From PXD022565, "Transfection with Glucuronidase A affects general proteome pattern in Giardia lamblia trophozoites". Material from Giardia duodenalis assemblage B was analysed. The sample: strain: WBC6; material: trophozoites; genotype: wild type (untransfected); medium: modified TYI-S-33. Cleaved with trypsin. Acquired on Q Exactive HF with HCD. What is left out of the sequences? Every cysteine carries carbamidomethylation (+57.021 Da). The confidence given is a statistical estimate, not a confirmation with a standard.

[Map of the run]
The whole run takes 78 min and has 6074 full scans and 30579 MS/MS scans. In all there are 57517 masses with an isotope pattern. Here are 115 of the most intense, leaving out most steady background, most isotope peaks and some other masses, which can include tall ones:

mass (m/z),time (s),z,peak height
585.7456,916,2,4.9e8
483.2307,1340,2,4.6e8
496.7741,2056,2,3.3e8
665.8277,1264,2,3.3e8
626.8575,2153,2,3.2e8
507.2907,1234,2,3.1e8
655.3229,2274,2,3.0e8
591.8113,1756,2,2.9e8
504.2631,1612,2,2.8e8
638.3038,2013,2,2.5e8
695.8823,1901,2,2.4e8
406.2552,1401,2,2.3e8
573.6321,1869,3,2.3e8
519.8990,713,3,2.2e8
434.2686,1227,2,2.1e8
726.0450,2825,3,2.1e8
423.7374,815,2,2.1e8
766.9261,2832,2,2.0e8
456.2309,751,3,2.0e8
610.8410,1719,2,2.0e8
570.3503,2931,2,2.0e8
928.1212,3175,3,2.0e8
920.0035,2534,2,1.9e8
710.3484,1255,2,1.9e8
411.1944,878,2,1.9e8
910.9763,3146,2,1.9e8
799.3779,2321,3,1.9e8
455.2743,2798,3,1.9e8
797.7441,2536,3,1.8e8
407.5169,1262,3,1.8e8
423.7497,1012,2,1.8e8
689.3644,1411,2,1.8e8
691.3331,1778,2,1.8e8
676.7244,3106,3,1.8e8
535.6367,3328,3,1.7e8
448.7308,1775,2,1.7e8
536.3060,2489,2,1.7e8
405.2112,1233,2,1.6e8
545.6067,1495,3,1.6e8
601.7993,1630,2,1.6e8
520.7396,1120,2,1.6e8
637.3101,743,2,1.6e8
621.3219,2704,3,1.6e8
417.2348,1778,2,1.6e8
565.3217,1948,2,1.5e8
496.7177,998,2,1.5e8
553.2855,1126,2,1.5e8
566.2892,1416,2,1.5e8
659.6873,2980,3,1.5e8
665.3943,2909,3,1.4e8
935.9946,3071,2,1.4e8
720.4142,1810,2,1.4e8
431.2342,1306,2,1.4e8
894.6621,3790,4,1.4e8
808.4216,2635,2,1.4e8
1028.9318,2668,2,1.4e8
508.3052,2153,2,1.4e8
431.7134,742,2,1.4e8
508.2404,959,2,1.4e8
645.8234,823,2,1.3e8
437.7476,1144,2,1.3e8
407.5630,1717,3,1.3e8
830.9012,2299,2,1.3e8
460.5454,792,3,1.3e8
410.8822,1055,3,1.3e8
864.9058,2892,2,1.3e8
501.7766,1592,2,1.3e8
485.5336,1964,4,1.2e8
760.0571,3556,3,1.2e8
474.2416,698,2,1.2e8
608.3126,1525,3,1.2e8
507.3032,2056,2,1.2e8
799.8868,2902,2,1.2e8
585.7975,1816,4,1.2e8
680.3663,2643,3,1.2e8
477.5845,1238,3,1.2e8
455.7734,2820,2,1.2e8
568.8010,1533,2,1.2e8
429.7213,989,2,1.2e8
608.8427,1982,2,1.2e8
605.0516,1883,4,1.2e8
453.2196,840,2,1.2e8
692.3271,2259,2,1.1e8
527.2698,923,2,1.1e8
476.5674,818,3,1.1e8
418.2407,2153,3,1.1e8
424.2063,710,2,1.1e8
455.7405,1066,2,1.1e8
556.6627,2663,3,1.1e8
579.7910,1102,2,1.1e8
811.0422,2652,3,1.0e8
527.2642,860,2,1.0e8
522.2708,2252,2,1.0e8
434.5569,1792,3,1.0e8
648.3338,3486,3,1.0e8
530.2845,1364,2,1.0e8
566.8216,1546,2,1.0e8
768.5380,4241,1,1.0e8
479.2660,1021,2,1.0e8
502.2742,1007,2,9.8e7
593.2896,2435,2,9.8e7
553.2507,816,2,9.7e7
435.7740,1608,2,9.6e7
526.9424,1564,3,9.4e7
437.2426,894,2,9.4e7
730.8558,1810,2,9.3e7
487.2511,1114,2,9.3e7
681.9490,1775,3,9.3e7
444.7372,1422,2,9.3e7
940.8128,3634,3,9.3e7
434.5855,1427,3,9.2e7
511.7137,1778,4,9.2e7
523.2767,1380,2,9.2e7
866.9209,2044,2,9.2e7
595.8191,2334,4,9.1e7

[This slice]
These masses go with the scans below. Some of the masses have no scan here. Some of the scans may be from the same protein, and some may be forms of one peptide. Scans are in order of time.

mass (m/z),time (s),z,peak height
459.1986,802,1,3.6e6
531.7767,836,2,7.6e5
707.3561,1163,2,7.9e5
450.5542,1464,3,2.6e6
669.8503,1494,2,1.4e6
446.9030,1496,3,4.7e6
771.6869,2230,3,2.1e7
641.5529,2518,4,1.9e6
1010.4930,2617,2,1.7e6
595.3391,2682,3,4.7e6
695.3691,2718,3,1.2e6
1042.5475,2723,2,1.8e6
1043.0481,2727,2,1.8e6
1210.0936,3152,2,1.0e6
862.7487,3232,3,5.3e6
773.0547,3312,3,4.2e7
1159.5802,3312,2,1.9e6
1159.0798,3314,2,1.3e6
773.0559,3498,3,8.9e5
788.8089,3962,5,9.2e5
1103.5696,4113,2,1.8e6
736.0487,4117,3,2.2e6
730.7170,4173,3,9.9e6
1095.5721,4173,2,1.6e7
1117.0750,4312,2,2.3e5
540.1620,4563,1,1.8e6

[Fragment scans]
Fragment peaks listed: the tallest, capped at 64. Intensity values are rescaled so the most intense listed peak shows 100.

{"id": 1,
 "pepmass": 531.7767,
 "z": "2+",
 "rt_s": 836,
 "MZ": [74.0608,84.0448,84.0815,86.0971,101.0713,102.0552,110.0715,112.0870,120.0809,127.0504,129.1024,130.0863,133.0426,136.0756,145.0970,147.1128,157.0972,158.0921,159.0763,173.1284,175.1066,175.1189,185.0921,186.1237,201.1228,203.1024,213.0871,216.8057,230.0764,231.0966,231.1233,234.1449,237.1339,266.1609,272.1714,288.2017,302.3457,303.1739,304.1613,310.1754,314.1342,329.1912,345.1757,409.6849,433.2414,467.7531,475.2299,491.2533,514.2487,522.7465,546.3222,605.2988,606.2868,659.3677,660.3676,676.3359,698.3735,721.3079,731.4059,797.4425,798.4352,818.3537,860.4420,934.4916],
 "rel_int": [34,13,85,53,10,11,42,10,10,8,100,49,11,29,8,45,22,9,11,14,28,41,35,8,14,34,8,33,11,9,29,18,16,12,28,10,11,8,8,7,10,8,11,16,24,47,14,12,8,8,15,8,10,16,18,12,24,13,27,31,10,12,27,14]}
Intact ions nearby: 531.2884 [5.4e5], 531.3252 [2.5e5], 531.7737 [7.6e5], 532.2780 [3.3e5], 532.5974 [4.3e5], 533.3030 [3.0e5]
Leading candidate: TTEANLAQSK, confident, 99%
Source protein: Chromosome segregation protein SMC/ spindle pole protein (QR46_1727, A0A132NX43)
Labelled peaks: 129.1024 (y1-18) | 84.0815 (imm(K-17)) | 86.0971 (imm(L/I)) | 130.0863 (y1-17) | 147.1128 (y1) | 185.0921 (b2-18) | 203.1024 (b2) | 74.0608 (a1) | 175.1066 (a2) | 860.4420 (y8) | 731.4059 (y7) | 433.2414 (y4) | 234.1449 (y2) | 660.3676 (y6) | 546.3222 (y5) | 84.0448 (imm(E-18)) | 102.0552 (imm(E)) | 345.1757 (y3-17) | 314.1342 (b3-18) | 101.0713 (imm(Q))

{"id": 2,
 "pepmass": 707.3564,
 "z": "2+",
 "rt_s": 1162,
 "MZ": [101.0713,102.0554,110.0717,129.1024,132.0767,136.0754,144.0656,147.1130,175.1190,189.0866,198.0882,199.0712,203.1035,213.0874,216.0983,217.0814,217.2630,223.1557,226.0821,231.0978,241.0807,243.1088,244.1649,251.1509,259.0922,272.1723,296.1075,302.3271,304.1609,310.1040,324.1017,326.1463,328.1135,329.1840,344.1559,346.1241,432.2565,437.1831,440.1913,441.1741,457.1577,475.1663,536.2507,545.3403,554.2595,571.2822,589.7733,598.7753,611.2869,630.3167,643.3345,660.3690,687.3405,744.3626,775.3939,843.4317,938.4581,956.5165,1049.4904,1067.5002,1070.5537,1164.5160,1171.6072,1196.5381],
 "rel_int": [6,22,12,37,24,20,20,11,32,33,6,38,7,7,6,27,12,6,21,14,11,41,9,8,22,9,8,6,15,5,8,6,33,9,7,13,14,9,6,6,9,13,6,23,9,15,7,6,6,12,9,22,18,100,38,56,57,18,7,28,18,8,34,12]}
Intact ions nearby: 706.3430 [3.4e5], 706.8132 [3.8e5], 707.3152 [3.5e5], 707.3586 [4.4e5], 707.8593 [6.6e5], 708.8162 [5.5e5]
Leading candidate: NQTNLVGGPSSSPR, confident, 99%
Labelled peaks: 744.3626 (y8) | 843.4317 (y9) | 243.1088 (b2) | 1171.6072 (y12) | 175.1190 (y1) | 226.0821 (b2-17) | 956.5165 (y10) | 687.3405 (y7) | 1070.5537 (y11) | 571.2822 (b5) | 630.3167 (y6) | 329.1840 (int(TNL)) | 554.2595 (b5-17) | 272.1723 (y2) | 344.1559 (b3) | 441.1741 (b4-17) | 326.1463 (b3-18) | 101.0713 (imm(Q)) | 440.1913 (b4-18)

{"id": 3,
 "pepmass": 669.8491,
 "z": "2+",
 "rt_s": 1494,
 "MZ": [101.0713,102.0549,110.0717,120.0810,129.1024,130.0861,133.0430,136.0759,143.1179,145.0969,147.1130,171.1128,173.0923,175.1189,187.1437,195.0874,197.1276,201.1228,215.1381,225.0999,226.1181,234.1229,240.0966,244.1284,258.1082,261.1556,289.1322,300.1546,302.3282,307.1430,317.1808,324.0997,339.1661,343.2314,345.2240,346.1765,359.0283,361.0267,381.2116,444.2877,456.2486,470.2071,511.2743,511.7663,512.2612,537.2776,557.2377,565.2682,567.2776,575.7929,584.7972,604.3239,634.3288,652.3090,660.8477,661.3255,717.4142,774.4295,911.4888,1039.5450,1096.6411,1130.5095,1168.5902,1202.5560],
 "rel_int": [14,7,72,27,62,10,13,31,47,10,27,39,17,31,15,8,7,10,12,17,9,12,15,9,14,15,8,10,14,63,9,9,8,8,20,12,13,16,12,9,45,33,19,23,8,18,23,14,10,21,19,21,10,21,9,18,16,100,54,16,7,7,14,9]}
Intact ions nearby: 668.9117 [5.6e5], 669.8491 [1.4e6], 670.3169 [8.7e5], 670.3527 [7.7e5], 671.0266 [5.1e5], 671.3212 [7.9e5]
Leading candidate: AVEQHGLCVGIR, confident, 99%
Source protein: 20S proteasome alpha subunit 7/ endopeptidase (QR46_0735, A0A132NYP0)
Labelled peaks: 774.4295 (y7) | 110.0717 (imm(H)) | 911.4888 (y8) | 143.1179 (a2) | 456.2486 (y8(2+)) | 171.1128 (b2) | 175.1189 (y1) | 511.7663 (y9-17(2+)) | 575.7929 (y10-18(2+)) | 604.3239 (y5) | 345.2240 (y3) | 584.7972 (y10(2+)) | 537.2776 (a5) | 717.4142 (y6) | 1039.5450 (y9) | 240.0966 (int(EQ-18)) | 1168.5902 (y10) | 258.1082 (int(EQ)) | 565.2682 (b5) | 101.0713 (imm(Q)) | 133.0430 (imm(C(cam))) | 634.3288 (y11(2+)) | 300.1546 (b3) | 660.8477 (precursor-18(2+)) | 195.0874 (int(HG)) | 102.0549 (imm(E))

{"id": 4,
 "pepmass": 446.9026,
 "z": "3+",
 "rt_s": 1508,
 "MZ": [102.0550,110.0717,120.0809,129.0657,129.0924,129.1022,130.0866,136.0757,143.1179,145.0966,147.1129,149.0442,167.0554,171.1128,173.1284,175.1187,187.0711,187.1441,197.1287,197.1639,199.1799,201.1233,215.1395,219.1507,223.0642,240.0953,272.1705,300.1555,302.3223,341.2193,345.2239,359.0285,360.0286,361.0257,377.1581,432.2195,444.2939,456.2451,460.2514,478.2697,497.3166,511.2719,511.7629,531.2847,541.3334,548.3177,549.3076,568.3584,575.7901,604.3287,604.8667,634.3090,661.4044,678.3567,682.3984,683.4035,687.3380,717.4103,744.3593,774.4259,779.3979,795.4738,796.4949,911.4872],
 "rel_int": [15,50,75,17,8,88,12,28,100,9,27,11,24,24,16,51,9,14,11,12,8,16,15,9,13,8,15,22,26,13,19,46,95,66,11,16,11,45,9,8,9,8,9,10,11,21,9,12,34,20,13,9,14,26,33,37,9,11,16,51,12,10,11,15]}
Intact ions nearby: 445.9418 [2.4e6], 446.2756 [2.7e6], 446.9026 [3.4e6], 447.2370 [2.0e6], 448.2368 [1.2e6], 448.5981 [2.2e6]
Same neutral mass as scan 3, at another charge and at about the same time. Recurring here: that scan's b3, y1, y3, y5, y6, y7, y8 and y8(2+).
Leading candidate: AVEQHGLCVGIR, confident, 99%
Source protein: 20S proteasome alpha subunit 7/ endopeptidase (QR46_0735, A0A132NYP0)
Labelled peaks: 143.1179 (a2) | 175.1187 (y1) | 774.4259 (y7) | 110.0717 (imm(H)) | 456.2451 (y8(2+)) | 575.7901 (y10-18(2+)) | 171.1128 (b2) | 300.1555 (b3) | 604.3287 (y5) | 345.2239 (y3) | 911.4872 (y8) | 102.0550 (imm(E)) | 717.4103 (y6) | 444.2939 (y4) | 511.7629 (y9-17(2+))

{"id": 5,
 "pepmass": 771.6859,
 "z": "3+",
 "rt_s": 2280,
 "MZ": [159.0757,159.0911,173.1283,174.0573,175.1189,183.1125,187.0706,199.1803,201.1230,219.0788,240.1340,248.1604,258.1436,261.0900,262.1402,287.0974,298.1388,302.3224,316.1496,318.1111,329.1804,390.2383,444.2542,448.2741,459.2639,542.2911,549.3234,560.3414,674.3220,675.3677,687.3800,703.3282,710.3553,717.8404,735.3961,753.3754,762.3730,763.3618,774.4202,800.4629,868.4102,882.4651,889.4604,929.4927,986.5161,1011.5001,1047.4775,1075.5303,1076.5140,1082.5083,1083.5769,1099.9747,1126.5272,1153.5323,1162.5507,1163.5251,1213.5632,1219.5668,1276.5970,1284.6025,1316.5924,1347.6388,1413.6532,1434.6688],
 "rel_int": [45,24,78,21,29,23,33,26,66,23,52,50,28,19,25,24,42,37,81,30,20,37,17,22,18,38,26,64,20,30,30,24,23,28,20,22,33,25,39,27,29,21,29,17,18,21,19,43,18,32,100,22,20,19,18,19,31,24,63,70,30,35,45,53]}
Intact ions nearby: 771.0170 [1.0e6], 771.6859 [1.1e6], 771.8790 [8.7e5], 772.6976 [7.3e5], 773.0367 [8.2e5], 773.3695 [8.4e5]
Leading candidate: no peptide assigned
Several fragments fit a peptide of similar m/z: LSDMEGMLSAGGSGEDVDGLKDK/3 at m/z 771.02, with 201.1230 (b2) | 262.1402 (y2) | 316.1496 (b3) | 560.3414 (y5) | 675.3677 (y6) | 889.4604 (y8) | 1075.5303 (y10) | 1162.5507 (y11) | 1276.5970 (y13) | 1347.6388 (y14) | 1434.6688 (y15)

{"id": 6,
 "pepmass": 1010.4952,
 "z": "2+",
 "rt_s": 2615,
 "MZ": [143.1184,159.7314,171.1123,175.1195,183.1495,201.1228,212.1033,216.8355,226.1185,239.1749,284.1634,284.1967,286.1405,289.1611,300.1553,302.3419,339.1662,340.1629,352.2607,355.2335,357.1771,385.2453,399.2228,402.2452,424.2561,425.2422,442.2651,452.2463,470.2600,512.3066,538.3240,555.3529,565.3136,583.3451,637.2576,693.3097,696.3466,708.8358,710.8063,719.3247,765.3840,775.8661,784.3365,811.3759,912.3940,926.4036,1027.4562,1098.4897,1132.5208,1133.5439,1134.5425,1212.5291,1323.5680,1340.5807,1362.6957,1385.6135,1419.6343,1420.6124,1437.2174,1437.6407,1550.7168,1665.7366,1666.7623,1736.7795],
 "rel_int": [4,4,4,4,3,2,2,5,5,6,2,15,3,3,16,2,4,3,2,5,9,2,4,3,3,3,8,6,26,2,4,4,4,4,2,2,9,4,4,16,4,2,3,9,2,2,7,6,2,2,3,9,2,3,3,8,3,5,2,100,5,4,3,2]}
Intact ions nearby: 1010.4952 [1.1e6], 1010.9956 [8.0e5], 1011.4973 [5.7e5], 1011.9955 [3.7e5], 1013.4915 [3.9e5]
Leading candidate: GIIADIPQNATDDMYLNR, confident, 99%
Labelled peaks: 1437.6407 (y12) | 470.2600 (b5) | 300.1553 (int(IAD)) | 719.3247 (y12(2+)) | 284.1967 (b3) | 696.3466 (y5) | 1212.5291 (y10) | 811.3759 (y6) | 442.2651 (a5) | 1027.4562 (y8) | 1098.4897 (y9) | 452.2463 (b5-18) | 226.1185 (int(PQ)) | 1420.6124 (y12-17) | 355.2335 (b4) | 1550.7168 (y13) | 555.3529 (a6) | 565.3136 (y4) | 583.3451 (b6) | 1665.7366 (y14) | 171.1123 (b2) | 175.1195 (y1) | 710.8063 (y12-17(2+)) | 143.1184 (a2) | 402.2452 (y3) | 289.1611 (y2) | 1419.6343 (y12-18) | 340.1629 (int(PQN)) | 1340.5807 (y11) | 1736.7795 (y15) | 926.4036 (y7) | 775.8661 (y13(2+)) | 1323.5680 (y11-17)

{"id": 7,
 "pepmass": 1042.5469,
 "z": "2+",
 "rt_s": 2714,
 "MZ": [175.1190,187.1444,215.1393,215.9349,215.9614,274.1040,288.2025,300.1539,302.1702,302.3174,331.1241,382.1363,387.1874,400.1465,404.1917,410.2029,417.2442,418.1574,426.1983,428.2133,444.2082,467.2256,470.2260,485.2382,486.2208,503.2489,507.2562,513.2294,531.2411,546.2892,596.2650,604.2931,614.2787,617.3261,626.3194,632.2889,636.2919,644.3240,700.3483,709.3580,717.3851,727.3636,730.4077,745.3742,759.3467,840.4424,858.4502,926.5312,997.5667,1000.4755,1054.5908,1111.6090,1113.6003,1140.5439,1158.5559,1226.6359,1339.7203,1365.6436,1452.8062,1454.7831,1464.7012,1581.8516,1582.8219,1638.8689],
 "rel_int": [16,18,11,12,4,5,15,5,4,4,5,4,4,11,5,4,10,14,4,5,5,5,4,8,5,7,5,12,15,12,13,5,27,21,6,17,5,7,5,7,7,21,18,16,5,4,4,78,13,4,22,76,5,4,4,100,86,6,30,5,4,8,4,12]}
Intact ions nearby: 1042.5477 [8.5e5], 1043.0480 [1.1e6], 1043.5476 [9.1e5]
Leading candidate: TLSGSGEIIDGGAPVLAEEIR, confident, 99%
Labelled peaks: 1226.6359 (y12) | 1339.7203 (y13) | 926.5312 (y8) | 1111.6090 (y11) | 1452.8062 (y14) | 614.2787 (b7-18) | 1054.5908 (y10) | 617.3261 (y5) | 727.3636 (b8-18) | 730.4077 (y6) | 187.1444 (a2) | 632.2889 (b7) | 745.3742 (b8) | 175.1190 (y1) | 288.2025 (y2) | 997.5667 (y9) | 546.2892 (y4) | 1638.8689 (y16) | 215.1393 (b2) | 417.2442 (y3) | 1581.8516 (y15) | 485.2382 (b6-18) | 503.2489 (b6) | 274.1040 (int(SGE)) | 604.2931 (a7) | 331.1241 (int(GSGE)) | 300.1539 (int(GEI)) | 428.2133 (b5-18) | 840.4424 (b9-18) | 1158.5559 (b13) | 858.4502 (b9) | 387.1874 (int(SGEI)) | 302.1702 (b3) | 1140.5439 (b13-18)

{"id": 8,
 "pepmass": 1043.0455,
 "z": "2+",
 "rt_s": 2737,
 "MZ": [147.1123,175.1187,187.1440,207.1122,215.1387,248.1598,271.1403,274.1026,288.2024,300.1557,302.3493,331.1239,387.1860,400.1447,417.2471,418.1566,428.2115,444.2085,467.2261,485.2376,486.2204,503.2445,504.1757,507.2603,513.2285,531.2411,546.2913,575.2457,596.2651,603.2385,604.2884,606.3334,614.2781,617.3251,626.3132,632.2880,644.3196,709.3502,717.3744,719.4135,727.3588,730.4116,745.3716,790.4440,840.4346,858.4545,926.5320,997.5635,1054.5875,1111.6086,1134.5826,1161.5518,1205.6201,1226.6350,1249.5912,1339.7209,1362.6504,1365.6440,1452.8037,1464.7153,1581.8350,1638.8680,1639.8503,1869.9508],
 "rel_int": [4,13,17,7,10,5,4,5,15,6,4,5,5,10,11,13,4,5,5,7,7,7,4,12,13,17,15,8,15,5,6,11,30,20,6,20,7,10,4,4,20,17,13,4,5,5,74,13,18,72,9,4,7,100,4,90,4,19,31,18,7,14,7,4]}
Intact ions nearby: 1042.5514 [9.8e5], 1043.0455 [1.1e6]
Leading candidate: TLSGSGEIIDGGAPVLAEEIR with an M+1 precursor, confident, 99%
Labelled peaks: 1226.6350 (y12) | 1339.7209 (y13) | 926.5320 (y8) | 1111.6086 (y11) | 1452.8037 (y14) | 614.2781 (b7-18) | 632.2880 (b7) | 727.3588 (b8-18) | 617.3251 (y5) | 1054.5875 (y10) | 187.1440 (a2) | 730.4116 (y6) | 546.2913 (y4) | 288.2024 (y2) | 1638.8680 (y16) | 997.5635 (y9) | 175.1187 (y1) | 745.3716 (b8) | 417.2471 (y3) | 215.1387 (b2) | 485.2376 (b6-18) | 1581.8350 (y15) | 503.2445 (b6) | 300.1557 (int(GEI)) | 604.2884 (a7) | 274.1026 (int(SGE)) | 331.1239 (int(GSGE)) | 387.1860 (int(SGEI)) | 858.4545 (b9) | 428.2115 (b5-18) | 717.3744 (a8) | 1869.9508 (y19)

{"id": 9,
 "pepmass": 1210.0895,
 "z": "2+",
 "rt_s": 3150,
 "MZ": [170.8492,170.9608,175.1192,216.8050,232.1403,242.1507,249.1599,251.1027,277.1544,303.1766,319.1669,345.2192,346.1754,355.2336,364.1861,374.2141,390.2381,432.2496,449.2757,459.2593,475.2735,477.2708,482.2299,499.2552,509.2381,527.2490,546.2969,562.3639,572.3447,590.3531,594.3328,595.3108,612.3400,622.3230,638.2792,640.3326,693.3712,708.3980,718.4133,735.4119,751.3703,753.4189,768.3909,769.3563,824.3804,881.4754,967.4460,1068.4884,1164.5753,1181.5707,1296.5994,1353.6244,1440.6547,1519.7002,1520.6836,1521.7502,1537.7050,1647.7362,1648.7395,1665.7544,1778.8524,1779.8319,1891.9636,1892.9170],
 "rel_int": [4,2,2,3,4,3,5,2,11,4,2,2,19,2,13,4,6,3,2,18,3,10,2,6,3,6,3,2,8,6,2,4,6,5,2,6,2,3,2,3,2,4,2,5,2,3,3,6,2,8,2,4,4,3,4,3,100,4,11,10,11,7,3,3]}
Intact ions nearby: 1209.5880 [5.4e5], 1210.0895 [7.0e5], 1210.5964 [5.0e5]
Leading candidate: YSLYLLQPSGDITNCFATAAGR with an M+1 precursor, probable, 90%
Labelled peaks: 1537.7050 (y15) | 346.1754 (b3-18) | 364.1861 (b3) | 1648.7395 (y16-17) | 277.1544 (int(LY)) | 1778.8524 (y17) | 1665.7544 (y16) | 477.2708 (int(SLYL)) | 1181.5707 (y11) | 640.3326 (b5) | 612.3400 (a5) | 1068.4884 (y10) | 527.2490 (b4) | 499.2552 (a4) | 390.2381 (int(LYL)) | 622.3230 (b5-18) | 769.3563 (y15(2+)) | 249.1599 (int(LY-28)) | 303.1766 (y3) | 1440.6547 (y14) | 232.1403 (y2) | 1353.6244 (y13) | 753.4189 (b6) | 1520.6836 (y15-17) | 374.2141 (y4) | 735.4119 (b6-18) | 881.4754 (b7) | 1519.7002 (y15-18) | 509.2381 (b4-18) | 967.4460 (y9) | 546.2969 (y6) | 242.1507 (int(LQ)) | 355.2336 (int(LLQ)) | 824.3804 (y16-18(2+)) | 693.3712 (y7) | 1296.5994 (y12) | 175.1192 (y1) | 251.1027 (b2)

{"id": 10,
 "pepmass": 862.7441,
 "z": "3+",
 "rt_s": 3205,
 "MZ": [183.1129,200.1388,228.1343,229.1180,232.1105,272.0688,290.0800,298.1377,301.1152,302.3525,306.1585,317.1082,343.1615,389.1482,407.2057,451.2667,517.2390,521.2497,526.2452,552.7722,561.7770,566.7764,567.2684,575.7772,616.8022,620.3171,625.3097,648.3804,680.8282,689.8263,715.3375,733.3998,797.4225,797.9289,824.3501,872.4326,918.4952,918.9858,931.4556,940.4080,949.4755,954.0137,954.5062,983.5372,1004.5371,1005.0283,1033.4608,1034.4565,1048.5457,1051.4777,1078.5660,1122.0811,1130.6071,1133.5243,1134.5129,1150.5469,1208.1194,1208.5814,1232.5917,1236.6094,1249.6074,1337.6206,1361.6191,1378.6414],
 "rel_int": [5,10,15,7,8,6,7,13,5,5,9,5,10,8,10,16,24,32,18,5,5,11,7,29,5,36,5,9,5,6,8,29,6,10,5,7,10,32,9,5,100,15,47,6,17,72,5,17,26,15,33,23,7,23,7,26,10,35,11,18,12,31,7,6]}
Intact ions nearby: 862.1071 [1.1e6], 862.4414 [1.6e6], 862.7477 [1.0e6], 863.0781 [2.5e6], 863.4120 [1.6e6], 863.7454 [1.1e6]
Leading candidate: QVINHTGEGDVVECVSELVNTMR, confident, 99%
Labelled peaks: 949.4755 (y8) | 620.3171 (y5) | 1208.5814 (y10) | 521.2497 (y4) | 1337.6206 (y11) | 733.3998 (y6) | 575.7772 (b11(2+)) | 1048.5457 (y9) | 1150.5469 (b11) | 517.2390 (b10-18(2+)) | 1133.5243 (b11-17) | 526.2452 (b10(2+)) | 1034.4565 (b10-17) | 228.1343 (b2) | 1051.4777 (b10) | 1249.6074 (b12) | 1232.5917 (b12-17) | 566.7764 (b11-18(2+)) | 200.1388 (a2) | 407.2057 (y3) | 306.1585 (y2) | 931.4556 (y8-18) | 389.1482 (int(VEC)) | 1361.6191 (b13-17) | 290.0800 (int(EC)) | 229.1180 (int(VE)) | 567.2684 (b11-17(2+)) | 1378.6414 (b13) | 689.8263 (b13(2+)) | 272.0688 (int(EC-18)) | 625.3097 (b12(2+)) | 616.8022 (b12-17(2+)) | 680.8282 (b13-18(2+)) | 1033.4608 (b10-18)

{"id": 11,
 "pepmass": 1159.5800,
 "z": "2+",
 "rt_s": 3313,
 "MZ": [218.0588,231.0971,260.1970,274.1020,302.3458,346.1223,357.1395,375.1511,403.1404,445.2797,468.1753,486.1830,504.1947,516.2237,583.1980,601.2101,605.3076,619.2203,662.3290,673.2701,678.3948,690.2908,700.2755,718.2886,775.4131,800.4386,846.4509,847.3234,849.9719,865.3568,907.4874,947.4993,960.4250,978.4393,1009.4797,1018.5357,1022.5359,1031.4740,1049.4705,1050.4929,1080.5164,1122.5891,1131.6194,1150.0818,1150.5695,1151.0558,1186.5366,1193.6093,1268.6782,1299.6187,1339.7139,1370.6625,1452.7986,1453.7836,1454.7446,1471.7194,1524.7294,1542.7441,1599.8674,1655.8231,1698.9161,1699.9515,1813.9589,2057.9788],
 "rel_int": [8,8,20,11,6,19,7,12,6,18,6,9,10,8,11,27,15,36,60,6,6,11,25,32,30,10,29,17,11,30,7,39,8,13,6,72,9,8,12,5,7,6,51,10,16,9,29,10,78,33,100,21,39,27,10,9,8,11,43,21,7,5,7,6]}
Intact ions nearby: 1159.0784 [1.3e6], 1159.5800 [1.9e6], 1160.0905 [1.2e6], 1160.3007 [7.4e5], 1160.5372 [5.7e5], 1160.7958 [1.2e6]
Leading candidate: SGETEDVFIAHLATALGCGQIK with an M+1 precursor, confident, 99%
Labelled peaks: 1339.7139 (y13) | 1268.6782 (y12) | 1018.5357 (y10) | 662.3290 (y6) | 1131.6194 (y11) | 1599.8674 (y15) | 1452.7986 (y14) | 947.4993 (y9) | 619.2203 (b6) | 1299.6187 (b12) | 718.2886 (b7) | 865.3568 (b8) | 775.4131 (y7) | 846.4509 (y8) | 1186.5366 (b11) | 601.2101 (b6-18) | 700.2755 (b7-18) | 1370.6625 (b13) | 1655.8231 (b16) | 260.1970 (y2) | 346.1223 (int(TED)) | 445.2797 (y4) | 1150.5695 (precursor-17(2+)) | 605.3076 (y5) | 978.4393 (b9) | 1049.4705 (b10) | 375.1511 (b4) | 849.9719 (y16(2+)) | 1542.7441 (b15) | 690.2908 (a7) | 274.1020 (b3) | 1150.0818 (precursor-18(2+)) | 800.4386 (y15(2+)) | 504.1947 (b5) | 486.1830 (b5-18) | 1022.5359 (y19(2+)) | 1471.7194 (b14) | 231.0971 (int(ET)) | 1031.4740 (b10-18) | 218.0588 (int(GC)) | 1524.7294 (b15-18) | 960.4250 (b9-18) | 1813.9589 (y17) | 907.4874 (y17(2+)) | 357.1395 (b4-18) | 403.1404 (int(GCGQ))

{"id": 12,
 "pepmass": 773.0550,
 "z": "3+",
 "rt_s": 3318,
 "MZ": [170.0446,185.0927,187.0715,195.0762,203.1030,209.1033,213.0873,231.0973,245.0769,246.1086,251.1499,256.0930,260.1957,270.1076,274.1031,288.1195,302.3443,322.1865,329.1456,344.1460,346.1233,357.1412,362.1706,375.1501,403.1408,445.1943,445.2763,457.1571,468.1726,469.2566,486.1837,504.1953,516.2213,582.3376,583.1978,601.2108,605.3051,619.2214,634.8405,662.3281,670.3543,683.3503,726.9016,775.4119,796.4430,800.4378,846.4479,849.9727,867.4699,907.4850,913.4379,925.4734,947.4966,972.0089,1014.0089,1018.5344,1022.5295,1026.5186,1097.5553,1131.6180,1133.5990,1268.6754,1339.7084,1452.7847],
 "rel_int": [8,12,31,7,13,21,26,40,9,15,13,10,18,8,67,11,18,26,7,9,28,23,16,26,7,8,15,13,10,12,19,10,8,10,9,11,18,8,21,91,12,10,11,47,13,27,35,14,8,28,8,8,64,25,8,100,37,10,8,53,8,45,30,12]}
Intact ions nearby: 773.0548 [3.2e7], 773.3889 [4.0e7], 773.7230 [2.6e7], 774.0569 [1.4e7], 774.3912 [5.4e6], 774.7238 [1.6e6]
Leading candidate: SGETEDVFIAHLATALGCGQIK, confident, 99%
Labelled peaks: 1018.5344 (y10) | 662.3281 (y6) | 274.1031 (b3) | 947.4966 (y9) | 1131.6180 (y11) | 775.4119 (y7) | 1268.6754 (y12) | 231.0973 (int(ET)) | 1022.5295 (y19(2+)) | 846.4479 (y8) | 187.0715 (int(GE)) | 1339.7084 (y13) | 907.4850 (y17(2+)) | 346.1233 (int(TED)) | 800.4378 (y15(2+)) | 322.1865 (int(IAH)) | 213.0873 (int(ET-18)) | 375.1501 (b4) | 972.0089 (y18(2+)) | 357.1412 (b4-18) | 209.1033 (int(AH)) | 634.8405 (y12(2+)) | 486.1837 (b5-18) | 605.3051 (y5) | 260.1957 (y2) | 362.1706 (int(DVF)) | 246.1086 (a3) | 445.2763 (y4) | 849.9727 (y16(2+)) | 203.1030 (int(ET-28)) | 251.1499 (int(HL)) | 469.2566 (int(FIAH)) | 670.3543 (y13(2+)) | 1452.7847 (y14) | 601.2108 (b6-18) | 726.9016 (y14(2+)) | 288.1195 (int(GET)) | 256.0930 (b3-18) | 504.1953 (b5) | 245.0769 (int(ED)) | 344.1460 (int(EDV)) | 445.1943 (int(TEDV)) | 270.1076 (int(GET-18)) | 1014.0089 (y19-17(2+)) | 619.2214 (b6) | 403.1408 (int(GCGQ))

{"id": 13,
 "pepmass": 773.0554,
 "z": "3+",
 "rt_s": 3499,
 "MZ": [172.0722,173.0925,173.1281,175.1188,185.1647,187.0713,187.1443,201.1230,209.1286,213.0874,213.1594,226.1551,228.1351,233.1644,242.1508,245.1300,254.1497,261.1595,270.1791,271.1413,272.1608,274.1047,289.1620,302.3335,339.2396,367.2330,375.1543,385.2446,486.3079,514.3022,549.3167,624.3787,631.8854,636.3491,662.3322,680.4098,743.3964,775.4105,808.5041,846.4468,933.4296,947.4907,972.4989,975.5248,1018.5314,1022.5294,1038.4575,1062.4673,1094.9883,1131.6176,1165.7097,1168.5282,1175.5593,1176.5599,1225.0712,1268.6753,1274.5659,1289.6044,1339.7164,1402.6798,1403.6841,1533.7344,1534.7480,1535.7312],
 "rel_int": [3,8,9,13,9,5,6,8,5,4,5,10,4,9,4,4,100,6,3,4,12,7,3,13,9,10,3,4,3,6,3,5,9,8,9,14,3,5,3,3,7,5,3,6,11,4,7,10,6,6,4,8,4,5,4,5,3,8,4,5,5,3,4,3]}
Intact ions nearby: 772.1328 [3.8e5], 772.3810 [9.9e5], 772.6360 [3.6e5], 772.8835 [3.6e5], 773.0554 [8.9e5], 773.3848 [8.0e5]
Same precursor as scan 12, but 3 min later. The peaks in common include scan 12's y7, y8, y9, y10, y11, y12, y13 and y19(2+).
Leading candidate: SGETEDVFIAHLATALGCGQIK, probable, 90%
Labelled peaks: 1018.5314 (y10) | 662.3322 (y6) | 1168.5282 (b11-18) | 274.1047 (b3) | 1131.6176 (y11) | 947.4907 (y9) | 1268.6753 (y12) | 775.4105 (y7) | 1022.5294 (y19(2+)) | 1339.7164 (y13) | 375.1543 (b4) | 846.4468 (y8)

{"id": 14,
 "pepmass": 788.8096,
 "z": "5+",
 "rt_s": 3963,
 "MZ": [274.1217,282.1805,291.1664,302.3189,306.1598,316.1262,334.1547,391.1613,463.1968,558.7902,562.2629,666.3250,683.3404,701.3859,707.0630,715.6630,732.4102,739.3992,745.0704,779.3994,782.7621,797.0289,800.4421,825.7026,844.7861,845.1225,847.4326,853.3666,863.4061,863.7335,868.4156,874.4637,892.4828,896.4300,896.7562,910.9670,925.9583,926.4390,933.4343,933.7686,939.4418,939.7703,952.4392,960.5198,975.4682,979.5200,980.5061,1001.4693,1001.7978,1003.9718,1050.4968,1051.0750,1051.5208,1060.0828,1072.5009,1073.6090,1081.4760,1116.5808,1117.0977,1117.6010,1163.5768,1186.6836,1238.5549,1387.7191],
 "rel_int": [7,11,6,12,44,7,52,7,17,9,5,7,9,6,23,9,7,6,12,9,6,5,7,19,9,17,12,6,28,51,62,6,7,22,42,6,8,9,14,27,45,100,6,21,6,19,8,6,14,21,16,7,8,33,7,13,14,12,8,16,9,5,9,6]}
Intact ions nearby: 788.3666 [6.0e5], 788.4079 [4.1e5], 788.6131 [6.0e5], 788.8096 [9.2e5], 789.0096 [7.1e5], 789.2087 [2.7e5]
Leading candidate: VSLCFAKDELNEGELNPTAHIVIGTIHSLLNNFSGK with an M+2 precursor, likely, 80% or VSLCFAKDELNEGELN(deam)PTAHIVIGTIHSLLNNFSGK with an M+1 precursor, unlikely, 5%
Labelled peaks, assuming the first: 1060.0828 (y20(2+)) | 707.0630 (y20(3+)) | 979.5200 (y9) | 845.1225 (y24(3+) 13C) | 1117.6010 (y21(2+) 13C) | 1050.4968 (b9) | 1116.5808 (y10) | 745.0704 (y21(3+)) | 282.1805 (b3-18) | 1163.5768 (b10) | 779.3994 (y7) | 844.7861 (y24(3+)) | 558.7902 (y10(2+)) | 1117.0977 (y21(2+)) | 1051.0750 (y20-18(2+)) | 800.4421 (y15(2+)) | 892.4828 (y8) | 666.3250 (y6) | 782.7621 (y22(3+)) | 291.1664 (y3) | 1387.7191 (y13) | 874.4637 (y8-18)

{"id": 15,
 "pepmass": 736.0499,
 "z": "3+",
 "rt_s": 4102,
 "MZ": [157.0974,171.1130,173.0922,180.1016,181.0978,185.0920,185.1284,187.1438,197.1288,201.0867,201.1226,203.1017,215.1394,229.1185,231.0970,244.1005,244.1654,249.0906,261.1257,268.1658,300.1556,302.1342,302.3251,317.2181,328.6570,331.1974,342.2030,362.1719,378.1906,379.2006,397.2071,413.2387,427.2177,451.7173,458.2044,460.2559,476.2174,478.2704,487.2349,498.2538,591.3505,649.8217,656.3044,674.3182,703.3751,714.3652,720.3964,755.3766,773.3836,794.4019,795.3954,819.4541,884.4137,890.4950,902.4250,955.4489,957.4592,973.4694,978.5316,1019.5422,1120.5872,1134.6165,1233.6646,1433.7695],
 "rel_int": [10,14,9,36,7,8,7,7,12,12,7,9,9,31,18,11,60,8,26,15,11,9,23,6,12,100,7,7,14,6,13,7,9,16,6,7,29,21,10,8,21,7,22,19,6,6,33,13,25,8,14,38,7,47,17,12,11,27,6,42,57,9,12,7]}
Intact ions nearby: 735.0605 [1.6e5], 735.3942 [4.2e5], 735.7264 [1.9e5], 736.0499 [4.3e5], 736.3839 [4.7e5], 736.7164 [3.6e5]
Leading candidate: IM(ox)TNPTVEALTEAVELFSPK, confident, 99%
Labelled peaks: 331.1974 (y3) | 244.1654 (y2) | 1120.5872 (y10) | 890.4950 (y8) | 1019.5422 (y9) | 819.4541 (y7) | 720.3964 (y6) | 229.1185 (int(VE)) | 476.2174 (b4) | 973.4694 (b9) | 261.1257 (b2) | 773.3836 (b7) | 656.3044 (b6-18) | 591.3505 (y5) | 478.2704 (y4) | 674.3182 (b6) | 231.0970 (int(TE)) | 902.4250 (b8) | 171.1130 (int(AV)) | 755.3766 (b7-18) | 201.0867 (int(EA)) | 1233.6646 (y11) | 197.1288 (b2-64) | 955.4489 (b9-18) | 300.1556 (int(VEA)) | 157.0974 (y3-18(2+)) | 173.0922 (int(EA-28)) | 302.1342 (int(TEA)) | 203.1017 (int(TE-28)) | 427.2177 (int(PTVE)) | 215.1394 (int(LT)) | 185.0920 (int(SP)) | 249.0906 (int(M(ox)T)) | 498.2538 (int(PTVEA)) | 1433.7695 (y13) | 187.1438 (int(LT-28)) | 342.2030 (int(VEL)) | 460.2559 (y4-18) | 185.1284 (int(AL)) | 884.4137 (b8-18) | 201.1226 (int(TV)) | 362.1719 (b3) | 413.2387 (int(VEAL)) | 458.2044 (b4-18) | 703.3751 (y6-17)

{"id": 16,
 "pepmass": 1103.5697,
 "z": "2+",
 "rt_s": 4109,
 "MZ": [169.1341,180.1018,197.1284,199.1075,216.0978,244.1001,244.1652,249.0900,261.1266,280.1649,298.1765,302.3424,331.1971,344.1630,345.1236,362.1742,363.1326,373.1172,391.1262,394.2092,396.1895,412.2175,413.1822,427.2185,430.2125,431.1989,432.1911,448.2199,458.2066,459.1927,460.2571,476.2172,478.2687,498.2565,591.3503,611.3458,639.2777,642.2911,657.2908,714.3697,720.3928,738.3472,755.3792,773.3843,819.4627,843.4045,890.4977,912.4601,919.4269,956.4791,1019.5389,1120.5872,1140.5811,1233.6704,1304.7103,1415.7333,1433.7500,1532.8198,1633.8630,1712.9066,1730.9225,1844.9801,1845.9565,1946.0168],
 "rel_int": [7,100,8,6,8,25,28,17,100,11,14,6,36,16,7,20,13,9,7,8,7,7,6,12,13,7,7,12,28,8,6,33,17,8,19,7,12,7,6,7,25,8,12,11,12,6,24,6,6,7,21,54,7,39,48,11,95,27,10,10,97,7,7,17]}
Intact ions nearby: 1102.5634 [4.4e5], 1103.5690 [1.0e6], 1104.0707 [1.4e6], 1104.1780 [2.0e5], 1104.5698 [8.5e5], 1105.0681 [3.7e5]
The same neutral mass as scan 15, at another charge and at about the same time. Recurring here: that scan's y5, y6, y7, y8, y9, y10, y11 and y13.
Leading candidate: IM(ox)TNPTVEALTEAVELFSPK, confident, 99%
Labelled peaks: 261.1266 (b2) | 1730.9225 (y16) | 1433.7500 (y13) | 1120.5872 (y10) | 1304.7103 (y12) | 1233.6704 (y11) | 331.1971 (y3) | 476.2172 (b4) | 244.1652 (y2) | 458.2066 (b4-18) | 1532.8198 (y14) | 720.3928 (y6) | 890.4977 (y8) | 1019.5389 (y9) | 362.1742 (b3) | 591.3503 (y5) | 478.2687 (y4) | 1946.0168 (y18) | 249.0900 (int(M(ox)T)) | 344.1630 (b3-18) | 298.1765 (b3-64) | 363.1326 (int(M(ox)TN)) | 427.2185 (int(PTVE)) | 755.3792 (b7-18) | 819.4627 (y7) | 448.2199 (a4) | 773.3843 (b7) | 1415.7333 (y13-18) | 1633.8630 (y15) | 1712.9066 (y16-18) | 498.2565 (int(PTVEA)) | 197.1284 (b2-64) | 216.0978 (int(TN)) | 459.1927 (b4-17) | 345.1236 (int(M(ox)TN-18)) | 412.2175 (b4-64) | 657.2908 (b6-17) | 460.2571 (y4-18) | 199.1075 (int(PT))

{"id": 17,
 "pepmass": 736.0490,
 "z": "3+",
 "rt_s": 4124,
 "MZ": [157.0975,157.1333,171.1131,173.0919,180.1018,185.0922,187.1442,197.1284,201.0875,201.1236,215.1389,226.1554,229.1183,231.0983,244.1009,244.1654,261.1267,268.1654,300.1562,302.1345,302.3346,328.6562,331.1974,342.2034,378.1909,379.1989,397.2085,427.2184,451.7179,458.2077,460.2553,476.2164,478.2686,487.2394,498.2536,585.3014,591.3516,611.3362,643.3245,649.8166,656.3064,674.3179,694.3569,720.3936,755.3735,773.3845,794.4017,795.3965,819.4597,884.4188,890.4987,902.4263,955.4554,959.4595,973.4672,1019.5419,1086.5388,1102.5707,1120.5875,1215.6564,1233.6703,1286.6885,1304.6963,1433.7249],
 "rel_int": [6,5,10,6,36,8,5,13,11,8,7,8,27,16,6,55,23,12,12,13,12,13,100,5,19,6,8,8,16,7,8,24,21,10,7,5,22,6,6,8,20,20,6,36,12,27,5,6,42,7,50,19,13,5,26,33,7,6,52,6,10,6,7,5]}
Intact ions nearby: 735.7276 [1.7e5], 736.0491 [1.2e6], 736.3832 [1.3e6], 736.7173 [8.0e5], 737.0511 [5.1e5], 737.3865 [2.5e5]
The same neutral mass as scan 16, at another charge and at about the same time. The peaks in common include scan 16's y5, y6, y7, y8, y9, y10, y11 and y12.
Leading candidate: IM(ox)TNPTVEALTEAVELFSPK, confident, 99%
Labelled peaks: 331.1974 (y3) | 244.1654 (y2) | 1120.5875 (y10) | 890.4987 (y8) | 819.4597 (y7) | 720.3936 (y6) | 1019.5419 (y9) | 229.1183 (int(VE)) | 773.3845 (b7) | 973.4672 (b9) | 476.2164 (b4) | 261.1267 (b2) | 591.3516 (y5) | 478.2686 (y4) | 674.3179 (b6) | 656.3064 (b6-18) | 902.4263 (b8) | 231.0983 (int(TE)) | 302.1345 (int(TEA)) | 197.1284 (b2-64) | 955.4554 (b9-18) | 755.3735 (b7-18) | 300.1562 (int(VEA)) | 201.0875 (int(EA)) | 1233.6703 (y11) | 171.1131 (int(AV)) | 185.0922 (int(SP)) | 427.2184 (int(PTVE)) | 226.1554 (y2-18) | 460.2553 (y4-18) | 201.1236 (int(TV)) | 884.4188 (b8-18) | 1086.5388 (b10) | 215.1389 (int(LT)) | 458.2077 (b4-18) | 498.2536 (int(PTVEA)) | 1304.6963 (y12) | 1215.6564 (y11-18) | 1102.5707 (y10-18) | 1286.6885 (y12-18) | 173.0919 (int(EA-28)) | 157.0975 (y3-18(2+)) | 611.3362 (int(PTVEAL)) | 342.2034 (int(VEL)) | 187.1442 (int(LT-28))

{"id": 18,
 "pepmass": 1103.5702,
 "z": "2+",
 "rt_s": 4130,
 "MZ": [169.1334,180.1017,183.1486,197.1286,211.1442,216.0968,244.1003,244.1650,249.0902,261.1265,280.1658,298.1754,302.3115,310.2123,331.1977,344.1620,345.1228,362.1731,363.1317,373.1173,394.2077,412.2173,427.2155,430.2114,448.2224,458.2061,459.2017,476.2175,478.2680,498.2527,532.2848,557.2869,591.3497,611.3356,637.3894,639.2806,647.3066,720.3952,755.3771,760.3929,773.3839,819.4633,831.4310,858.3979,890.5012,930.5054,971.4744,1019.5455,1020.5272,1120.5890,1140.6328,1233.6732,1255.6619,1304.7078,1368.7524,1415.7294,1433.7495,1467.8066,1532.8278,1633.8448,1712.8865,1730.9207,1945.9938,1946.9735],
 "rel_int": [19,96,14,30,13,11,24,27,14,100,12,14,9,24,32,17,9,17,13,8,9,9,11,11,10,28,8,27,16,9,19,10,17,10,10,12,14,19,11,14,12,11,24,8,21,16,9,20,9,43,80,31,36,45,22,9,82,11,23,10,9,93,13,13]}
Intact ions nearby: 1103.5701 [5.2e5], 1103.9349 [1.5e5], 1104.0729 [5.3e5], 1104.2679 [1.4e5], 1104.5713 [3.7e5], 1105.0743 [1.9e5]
The same neutral mass as scan 17, at another charge and at about the same time. The peaks in common include that scan's y5, y6, y7, y8, y9, y10, y11 and y12.
Leading candidate: IM(ox)TNPTVEALTEAVELFSPK, confident, 99%
Labelled peaks: 261.1265 (b2) | 1730.9207 (y16) | 1433.7495 (y13) | 1304.7078 (y12) | 1120.5890 (y10) | 331.1977 (y3) | 1233.6732 (y11) | 197.1286 (b2-64) | 458.2061 (b4-18) | 476.2175 (b4) | 244.1650 (y2) | 1532.8278 (y14) | 890.5012 (y8) | 1019.5455 (y9) | 720.3952 (y6) | 362.1731 (b3) | 344.1620 (b3-18) | 591.3497 (y5) | 478.2680 (y4) | 298.1754 (b3-64) | 249.0902 (int(M(ox)T)) | 1945.9938 (y18) | 363.1317 (int(M(ox)TN)) | 773.3839 (b7) | 427.2155 (int(PTVE)) | 819.4633 (y7) | 755.3771 (b7-18) | 216.0968 (int(TN)) | 1633.8448 (y15) | 448.2224 (a4) | 611.3356 (int(PTVEAL)) | 345.1228 (int(M(ox)TN-18)) | 1712.8865 (y16-18) | 1415.7294 (y13-18) | 412.2173 (b4-64) | 498.2527 (int(PTVEA))

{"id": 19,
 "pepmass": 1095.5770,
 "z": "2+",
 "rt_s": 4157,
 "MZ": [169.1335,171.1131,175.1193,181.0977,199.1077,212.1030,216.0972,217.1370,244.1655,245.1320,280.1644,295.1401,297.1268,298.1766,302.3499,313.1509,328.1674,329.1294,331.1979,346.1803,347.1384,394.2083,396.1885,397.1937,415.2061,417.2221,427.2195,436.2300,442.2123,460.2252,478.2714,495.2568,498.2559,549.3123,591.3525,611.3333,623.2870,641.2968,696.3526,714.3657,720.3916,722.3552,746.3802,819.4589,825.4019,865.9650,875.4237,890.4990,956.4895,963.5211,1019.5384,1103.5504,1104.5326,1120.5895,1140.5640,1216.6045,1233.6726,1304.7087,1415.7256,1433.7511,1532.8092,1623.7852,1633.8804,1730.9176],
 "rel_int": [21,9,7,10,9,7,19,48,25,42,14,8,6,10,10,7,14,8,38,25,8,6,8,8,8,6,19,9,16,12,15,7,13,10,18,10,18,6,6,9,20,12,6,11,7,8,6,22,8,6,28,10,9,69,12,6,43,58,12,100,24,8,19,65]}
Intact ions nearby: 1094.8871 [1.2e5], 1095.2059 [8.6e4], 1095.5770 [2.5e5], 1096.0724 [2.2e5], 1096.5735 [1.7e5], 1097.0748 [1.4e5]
Compared with scan 16, this peptide measures about 15.99 Da lighter. The peaks in common include scan 16's y9, y10, y11, y12, y13, y14, y15 and y16. Moved by the same mass: that scan's b3 to 346.1803, b4 to 460.2252.
Leading candidate: IMTNPTVEALTEAVELFSPK, confident, 99%
Labelled peaks: 1433.7511 (y13) | 1120.5895 (y10) | 1730.9176 (y16) | 1304.7087 (y12) | 217.1370 (a2) | 1233.6726 (y11) | 245.1320 (b2) | 331.1979 (y3) | 1019.5384 (y9) | 244.1655 (y2) | 346.1803 (b3) | 1532.8092 (y14) | 890.4990 (y8) | 720.3916 (y6) | 216.0972 (int(TN)) | 427.2195 (int(PTVE)) | 1633.8804 (y15) | 591.3525 (y5) | 442.2123 (b4-18) | 478.2714 (y4) | 328.1674 (b3-18) | 280.1644 (int(PTV-18)) | 498.2559 (int(PTVEA)) | 460.2252 (b4) | 819.4589 (y7) | 181.0977 (int(PT-18)) | 298.1766 (int(PTV)) | 171.1131 (int(AV)) | 199.1077 (int(PT)) | 329.1294 (int(MTN-18)) | 347.1384 (int(MTN)) | 865.9650 (y16(2+)) | 295.1401 (int(TNP-18)) | 313.1509 (int(TNP)) | 212.1030 (int(NP)) | 641.2968 (b6-17)

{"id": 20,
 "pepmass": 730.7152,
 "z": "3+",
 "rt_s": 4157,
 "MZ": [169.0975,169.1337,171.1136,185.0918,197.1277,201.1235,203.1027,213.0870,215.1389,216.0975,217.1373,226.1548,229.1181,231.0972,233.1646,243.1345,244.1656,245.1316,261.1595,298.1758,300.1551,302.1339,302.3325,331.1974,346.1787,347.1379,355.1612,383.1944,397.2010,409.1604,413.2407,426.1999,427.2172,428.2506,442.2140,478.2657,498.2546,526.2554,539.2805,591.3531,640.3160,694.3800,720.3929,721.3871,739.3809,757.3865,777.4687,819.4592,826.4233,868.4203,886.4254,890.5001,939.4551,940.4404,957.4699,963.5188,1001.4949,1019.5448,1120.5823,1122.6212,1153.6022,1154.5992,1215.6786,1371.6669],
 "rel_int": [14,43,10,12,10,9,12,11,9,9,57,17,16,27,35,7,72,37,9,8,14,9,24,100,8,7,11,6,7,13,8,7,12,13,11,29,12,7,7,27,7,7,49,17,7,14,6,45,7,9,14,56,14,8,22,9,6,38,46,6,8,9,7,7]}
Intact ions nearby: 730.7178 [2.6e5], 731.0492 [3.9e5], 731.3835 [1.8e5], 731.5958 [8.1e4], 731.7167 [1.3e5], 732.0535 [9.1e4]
The same neutral mass as scan 19, in a different charge state and at about the same time. Recurring here: that scan's y3, y4, y5, y6, y7, y8, y9 and y10.
Leading candidate: IMTNPTVEALTEAVELFSPK, confident, 99%
Labelled peaks: 331.1974 (y3) | 244.1656 (y2) | 217.1373 (a2) | 890.5001 (y8) | 720.3929 (y6) | 1120.5823 (y10) | 819.4592 (y7) | 1019.5448 (y9) | 245.1316 (b2) | 233.1646 (int(LF-28)) | 478.2657 (y4) | 591.3531 (y5) | 231.0972 (int(TE)) | 957.4699 (b9) | 226.1548 (y2-18) | 229.1181 (int(VE)) | 300.1551 (int(VEA)) | 886.4254 (b8) | 939.4551 (b9-18) | 757.3865 (b7) | 498.2546 (int(PTVEA)) | 203.1027 (int(TE-28)) | 185.0918 (int(SP)) | 427.2172 (int(PTVE)) | 442.2140 (b4-18) | 213.0870 (int(TE-18)) | 171.1136 (int(AV)) | 197.1277 (int(LT-18)) | 216.0975 (int(TN)) | 261.1595 (int(LF)) | 201.1235 (int(TV)) | 868.4203 (b8-18) | 215.1389 (int(LT)) | 1154.5992 (b11-18 13C) | 302.1339 (int(TEA)) | 298.1758 (int(PTV)) | 1153.6022 (b11-18) | 413.2407 (int(VEAL)) | 940.4404 (b9-17) | 346.1787 (b3) | 640.3160 (b6-18) | 739.3809 (b7-18) | 347.1379 (int(MTN)) | 243.1345 (int(EL))

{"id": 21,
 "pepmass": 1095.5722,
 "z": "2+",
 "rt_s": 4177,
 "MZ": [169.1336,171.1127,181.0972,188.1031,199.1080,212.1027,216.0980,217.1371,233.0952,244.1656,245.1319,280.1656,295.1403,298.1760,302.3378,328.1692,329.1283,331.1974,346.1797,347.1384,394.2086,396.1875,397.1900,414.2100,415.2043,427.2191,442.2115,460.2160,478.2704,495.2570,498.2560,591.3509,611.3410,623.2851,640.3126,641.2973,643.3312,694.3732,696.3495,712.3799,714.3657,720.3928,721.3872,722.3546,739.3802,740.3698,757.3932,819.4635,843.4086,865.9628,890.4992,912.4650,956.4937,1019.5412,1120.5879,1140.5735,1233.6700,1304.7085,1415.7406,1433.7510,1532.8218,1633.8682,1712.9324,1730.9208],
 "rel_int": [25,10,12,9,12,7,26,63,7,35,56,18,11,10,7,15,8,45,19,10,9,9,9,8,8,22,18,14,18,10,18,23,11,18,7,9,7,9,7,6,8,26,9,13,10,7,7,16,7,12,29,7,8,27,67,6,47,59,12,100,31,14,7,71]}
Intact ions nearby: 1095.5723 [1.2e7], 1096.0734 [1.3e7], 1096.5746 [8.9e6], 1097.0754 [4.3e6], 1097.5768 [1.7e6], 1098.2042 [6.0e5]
Same neutral mass as scan 20, in a different charge state and at about the same time. The peaks in common include that scan's y3, y4, y5, y6, y7, y8, y9 and y10.
Leading candidate: IMTNPTVEALTEAVELFSPK, confident, 99%
Labelled peaks: 1433.7510 (y13) | 1730.9208 (y16) | 1120.5879 (y10) | 217.1371 (a2) | 1304.7085 (y12) | 245.1319 (b2) | 1233.6700 (y11) | 331.1974 (y3) | 244.1656 (y2) | 1532.8218 (y14) | 890.4992 (y8) | 1019.5412 (y9) | 720.3928 (y6) | 216.0980 (int(TN)) | 591.3509 (y5) | 427.2191 (int(PTVE)) | 346.1797 (b3) | 498.2560 (int(PTVEA)) | 442.2115 (b4-18) | 280.1656 (int(PTV-18)) | 478.2704 (y4) | 819.4635 (y7) | 328.1692 (b3-18) | 1633.8682 (y15) | 1415.7406 (y13-18) | 865.9628 (y16(2+)) | 199.1080 (int(PT)) | 181.0972 (int(PT-18)) | 611.3410 (int(PTVEAL)) | 347.1384 (int(MTN)) | 298.1760 (int(PTV)) | 171.1127 (int(AV)) | 739.3802 (b7-18) | 188.1031 (int(TN-28)) | 641.2973 (b6-17) | 329.1283 (int(MTN-18)) | 757.3932 (b7) | 233.0952 (int(MT)) | 740.3698 (b7-17) | 640.3126 (b6-18) | 212.1027 (int(NP))

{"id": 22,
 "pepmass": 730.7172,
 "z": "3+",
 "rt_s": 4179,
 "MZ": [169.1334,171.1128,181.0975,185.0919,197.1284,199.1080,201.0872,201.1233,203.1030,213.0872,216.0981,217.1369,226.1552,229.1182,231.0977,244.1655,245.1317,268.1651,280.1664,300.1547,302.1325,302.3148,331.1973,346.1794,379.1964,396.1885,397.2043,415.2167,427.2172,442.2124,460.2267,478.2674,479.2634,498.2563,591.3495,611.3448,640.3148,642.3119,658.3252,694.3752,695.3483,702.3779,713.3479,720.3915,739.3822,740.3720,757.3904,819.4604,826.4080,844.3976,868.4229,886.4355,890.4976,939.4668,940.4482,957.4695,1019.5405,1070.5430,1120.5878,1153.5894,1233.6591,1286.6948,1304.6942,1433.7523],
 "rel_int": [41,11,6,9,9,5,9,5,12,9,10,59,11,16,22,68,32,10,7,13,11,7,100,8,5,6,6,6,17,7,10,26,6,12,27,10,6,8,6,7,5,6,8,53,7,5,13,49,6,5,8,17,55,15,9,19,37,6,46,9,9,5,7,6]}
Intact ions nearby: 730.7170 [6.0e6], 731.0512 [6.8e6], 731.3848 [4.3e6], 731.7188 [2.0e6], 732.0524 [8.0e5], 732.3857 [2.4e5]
The same neutral mass as scan 21, at another charge and at about the same time. The peaks in common include that scan's y4, y5, y6, y7, y8, y9, y10 and y13.
Leading candidate: IMTNPTVEALTEAVELFSPK, confident, 99%
Labelled peaks: 331.1973 (y3) | 244.1655 (y2) | 217.1369 (a2) | 890.4976 (y8) | 720.3915 (y6) | 819.4604 (y7) | 1120.5878 (y10) | 1019.5405 (y9) | 245.1317 (b2) | 591.3495 (y5) | 478.2674 (y4) | 231.0977 (int(TE)) | 957.4695 (b9) | 427.2172 (int(PTVE)) | 886.4355 (b8) | 229.1182 (int(VE)) | 939.4668 (b9-18) | 300.1547 (int(VEA)) | 757.3904 (b7) | 203.1030 (int(TE-28)) | 498.2563 (int(PTVEA)) | 302.1325 (int(TEA)) | 226.1552 (y2-18) | 171.1128 (int(AV)) | 216.0981 (int(TN)) | 460.2267 (b4) | 213.0872 (int(TE-18)) | 1153.5894 (b11-18) | 185.0919 (int(SP)) | 940.4482 (b9-17) | 201.0872 (int(EA)) | 346.1794 (b3) | 868.4229 (b8-18) | 739.3822 (b7-18) | 442.2124 (b4-18) | 702.3779 (y6-18) | 1433.7523 (y13) | 415.2167 (int(EALT)) | 181.0975 (int(PT-18)) | 658.3252 (b6) | 640.3148 (b6-18) | 1286.6948 (y12-18) | 201.1233 (int(TV)) | 199.1080 (int(PT))

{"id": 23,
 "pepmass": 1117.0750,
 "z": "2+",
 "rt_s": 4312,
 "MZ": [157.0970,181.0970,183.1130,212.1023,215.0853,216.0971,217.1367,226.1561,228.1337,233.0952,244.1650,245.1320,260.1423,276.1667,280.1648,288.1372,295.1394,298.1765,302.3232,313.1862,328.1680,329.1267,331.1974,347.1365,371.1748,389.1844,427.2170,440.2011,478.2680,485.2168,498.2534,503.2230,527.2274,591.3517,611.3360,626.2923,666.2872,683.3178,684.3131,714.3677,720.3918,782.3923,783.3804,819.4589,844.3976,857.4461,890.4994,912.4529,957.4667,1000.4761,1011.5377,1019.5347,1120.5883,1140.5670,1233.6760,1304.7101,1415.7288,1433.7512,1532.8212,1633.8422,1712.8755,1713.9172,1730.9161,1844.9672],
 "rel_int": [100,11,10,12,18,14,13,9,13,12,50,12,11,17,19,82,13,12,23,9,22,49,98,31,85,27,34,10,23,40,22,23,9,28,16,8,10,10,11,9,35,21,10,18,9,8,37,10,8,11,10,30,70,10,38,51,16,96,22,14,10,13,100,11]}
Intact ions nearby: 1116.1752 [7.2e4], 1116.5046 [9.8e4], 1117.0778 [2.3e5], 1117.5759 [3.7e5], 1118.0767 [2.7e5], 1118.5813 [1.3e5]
Against scan 19, this peptide measures about 43.00 Da heavier. Recurring here: that scan's y8, y9, y10, y11, y12, y13, y14 and y16. Moved by the same mass: scan 19's b3 to 389.1844, b4 to 503.2230.
Leading candidate: (carb)-IMTNPTVEALTEAVELFSPK, probable, 90%
Labelled peaks: 1730.9161 (y16) | 157.0970 (b1) | 331.1974 (y3) | 1433.7512 (y13) | 371.1748 (b3-18) | 288.1372 (b2) | 1120.5883 (y10) | 1304.7101 (y12) | 244.1650 (y2) | 329.1267 (int(MTN-18)) | 485.2168 (b4-18) | 1233.6760 (y11) | 890.4994 (y8) | 720.3918 (y6) | 427.2170 (int(PTVE)) | 347.1365 (int(MTN)) | 1019.5347 (y9) | 591.3517 (y5) | 389.1844 (b3) | 503.2230 (b4) | 478.2680 (y4) | 498.2534 (int(PTVEA)) | 1532.8212 (y14) | 782.3923 (b7-18) | 280.1648 (int(PTV-18)) | 819.4589 (y7) | 215.0853 (int(MT-18)) | 611.3360 (int(PTVEAL)) | 1415.7288 (y13-18) | 216.0971 (int(TN)) | 233.0952 (int(MT)) | 212.1023 (int(NP)) | 298.1765 (int(PTV)) | 1000.4761 (b9) | 260.1423 (a2) | 1844.9672 (y17) | 683.3178 (b6-18) | 313.1862 (y3-18) | 226.1561 (y2-18) | 857.4461 (y16-17(2+))

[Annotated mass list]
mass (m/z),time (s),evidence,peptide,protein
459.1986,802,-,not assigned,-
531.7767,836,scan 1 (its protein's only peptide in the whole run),TTEANLAQSK,Chromosome segregation protein SMC/ spindle pole protein (A0A132NX43) (rests on one peptide)
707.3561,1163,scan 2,NQTNLVGGPSSSPR,-
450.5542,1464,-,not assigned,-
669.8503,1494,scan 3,AVEQHGLCVGIR,20S proteasome alpha subunit 7/ endopeptidase (A0A132NYP0)
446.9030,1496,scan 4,AVEQHGLCVGIR,20S proteasome alpha subunit 7/ endopeptidase (A0A132NYP0)
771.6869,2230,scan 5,not assigned,-
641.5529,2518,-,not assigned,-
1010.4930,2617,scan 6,GIIADIPQNATDDMYLNR,-
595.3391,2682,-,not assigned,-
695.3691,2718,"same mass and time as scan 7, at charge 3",TLSGSGEIIDGGAPVLAEEIR,-
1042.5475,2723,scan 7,TLSGSGEIIDGGAPVLAEEIR,-
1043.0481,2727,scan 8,TLSGSGEIIDGGAPVLAEEIR with an M+1 precursor,-
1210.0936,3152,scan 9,YSLYLLQPSGDITNCFATAAGR with an M+1 precursor,-
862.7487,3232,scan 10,QVINHTGEGDVVECVSELVNTMR,-
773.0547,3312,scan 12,SGETEDVFIAHLATALGCGQIK,-
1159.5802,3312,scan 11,SGETEDVFIAHLATALGCGQIK with an M+1 precursor,-
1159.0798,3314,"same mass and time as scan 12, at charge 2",SGETEDVFIAHLATALGCGQIK,-
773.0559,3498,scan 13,SGETEDVFIAHLATALGCGQIK,-
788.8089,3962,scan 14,VSLCFAKDELNEGELNPTAHIVIGTIHSLLNNFSGK with an M+2 precursor (uncertain),-
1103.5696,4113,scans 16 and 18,IM(ox)TNPTVEALTEAVELFSPK,-
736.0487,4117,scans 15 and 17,IM(ox)TNPTVEALTEAVELFSPK,-
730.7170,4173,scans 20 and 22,IMTNPTVEALTEAVELFSPK,-
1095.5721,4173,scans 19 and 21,IMTNPTVEALTEAVELFSPK,-
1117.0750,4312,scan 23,(carb)-IMTNPTVEALTEAVELFSPK,-
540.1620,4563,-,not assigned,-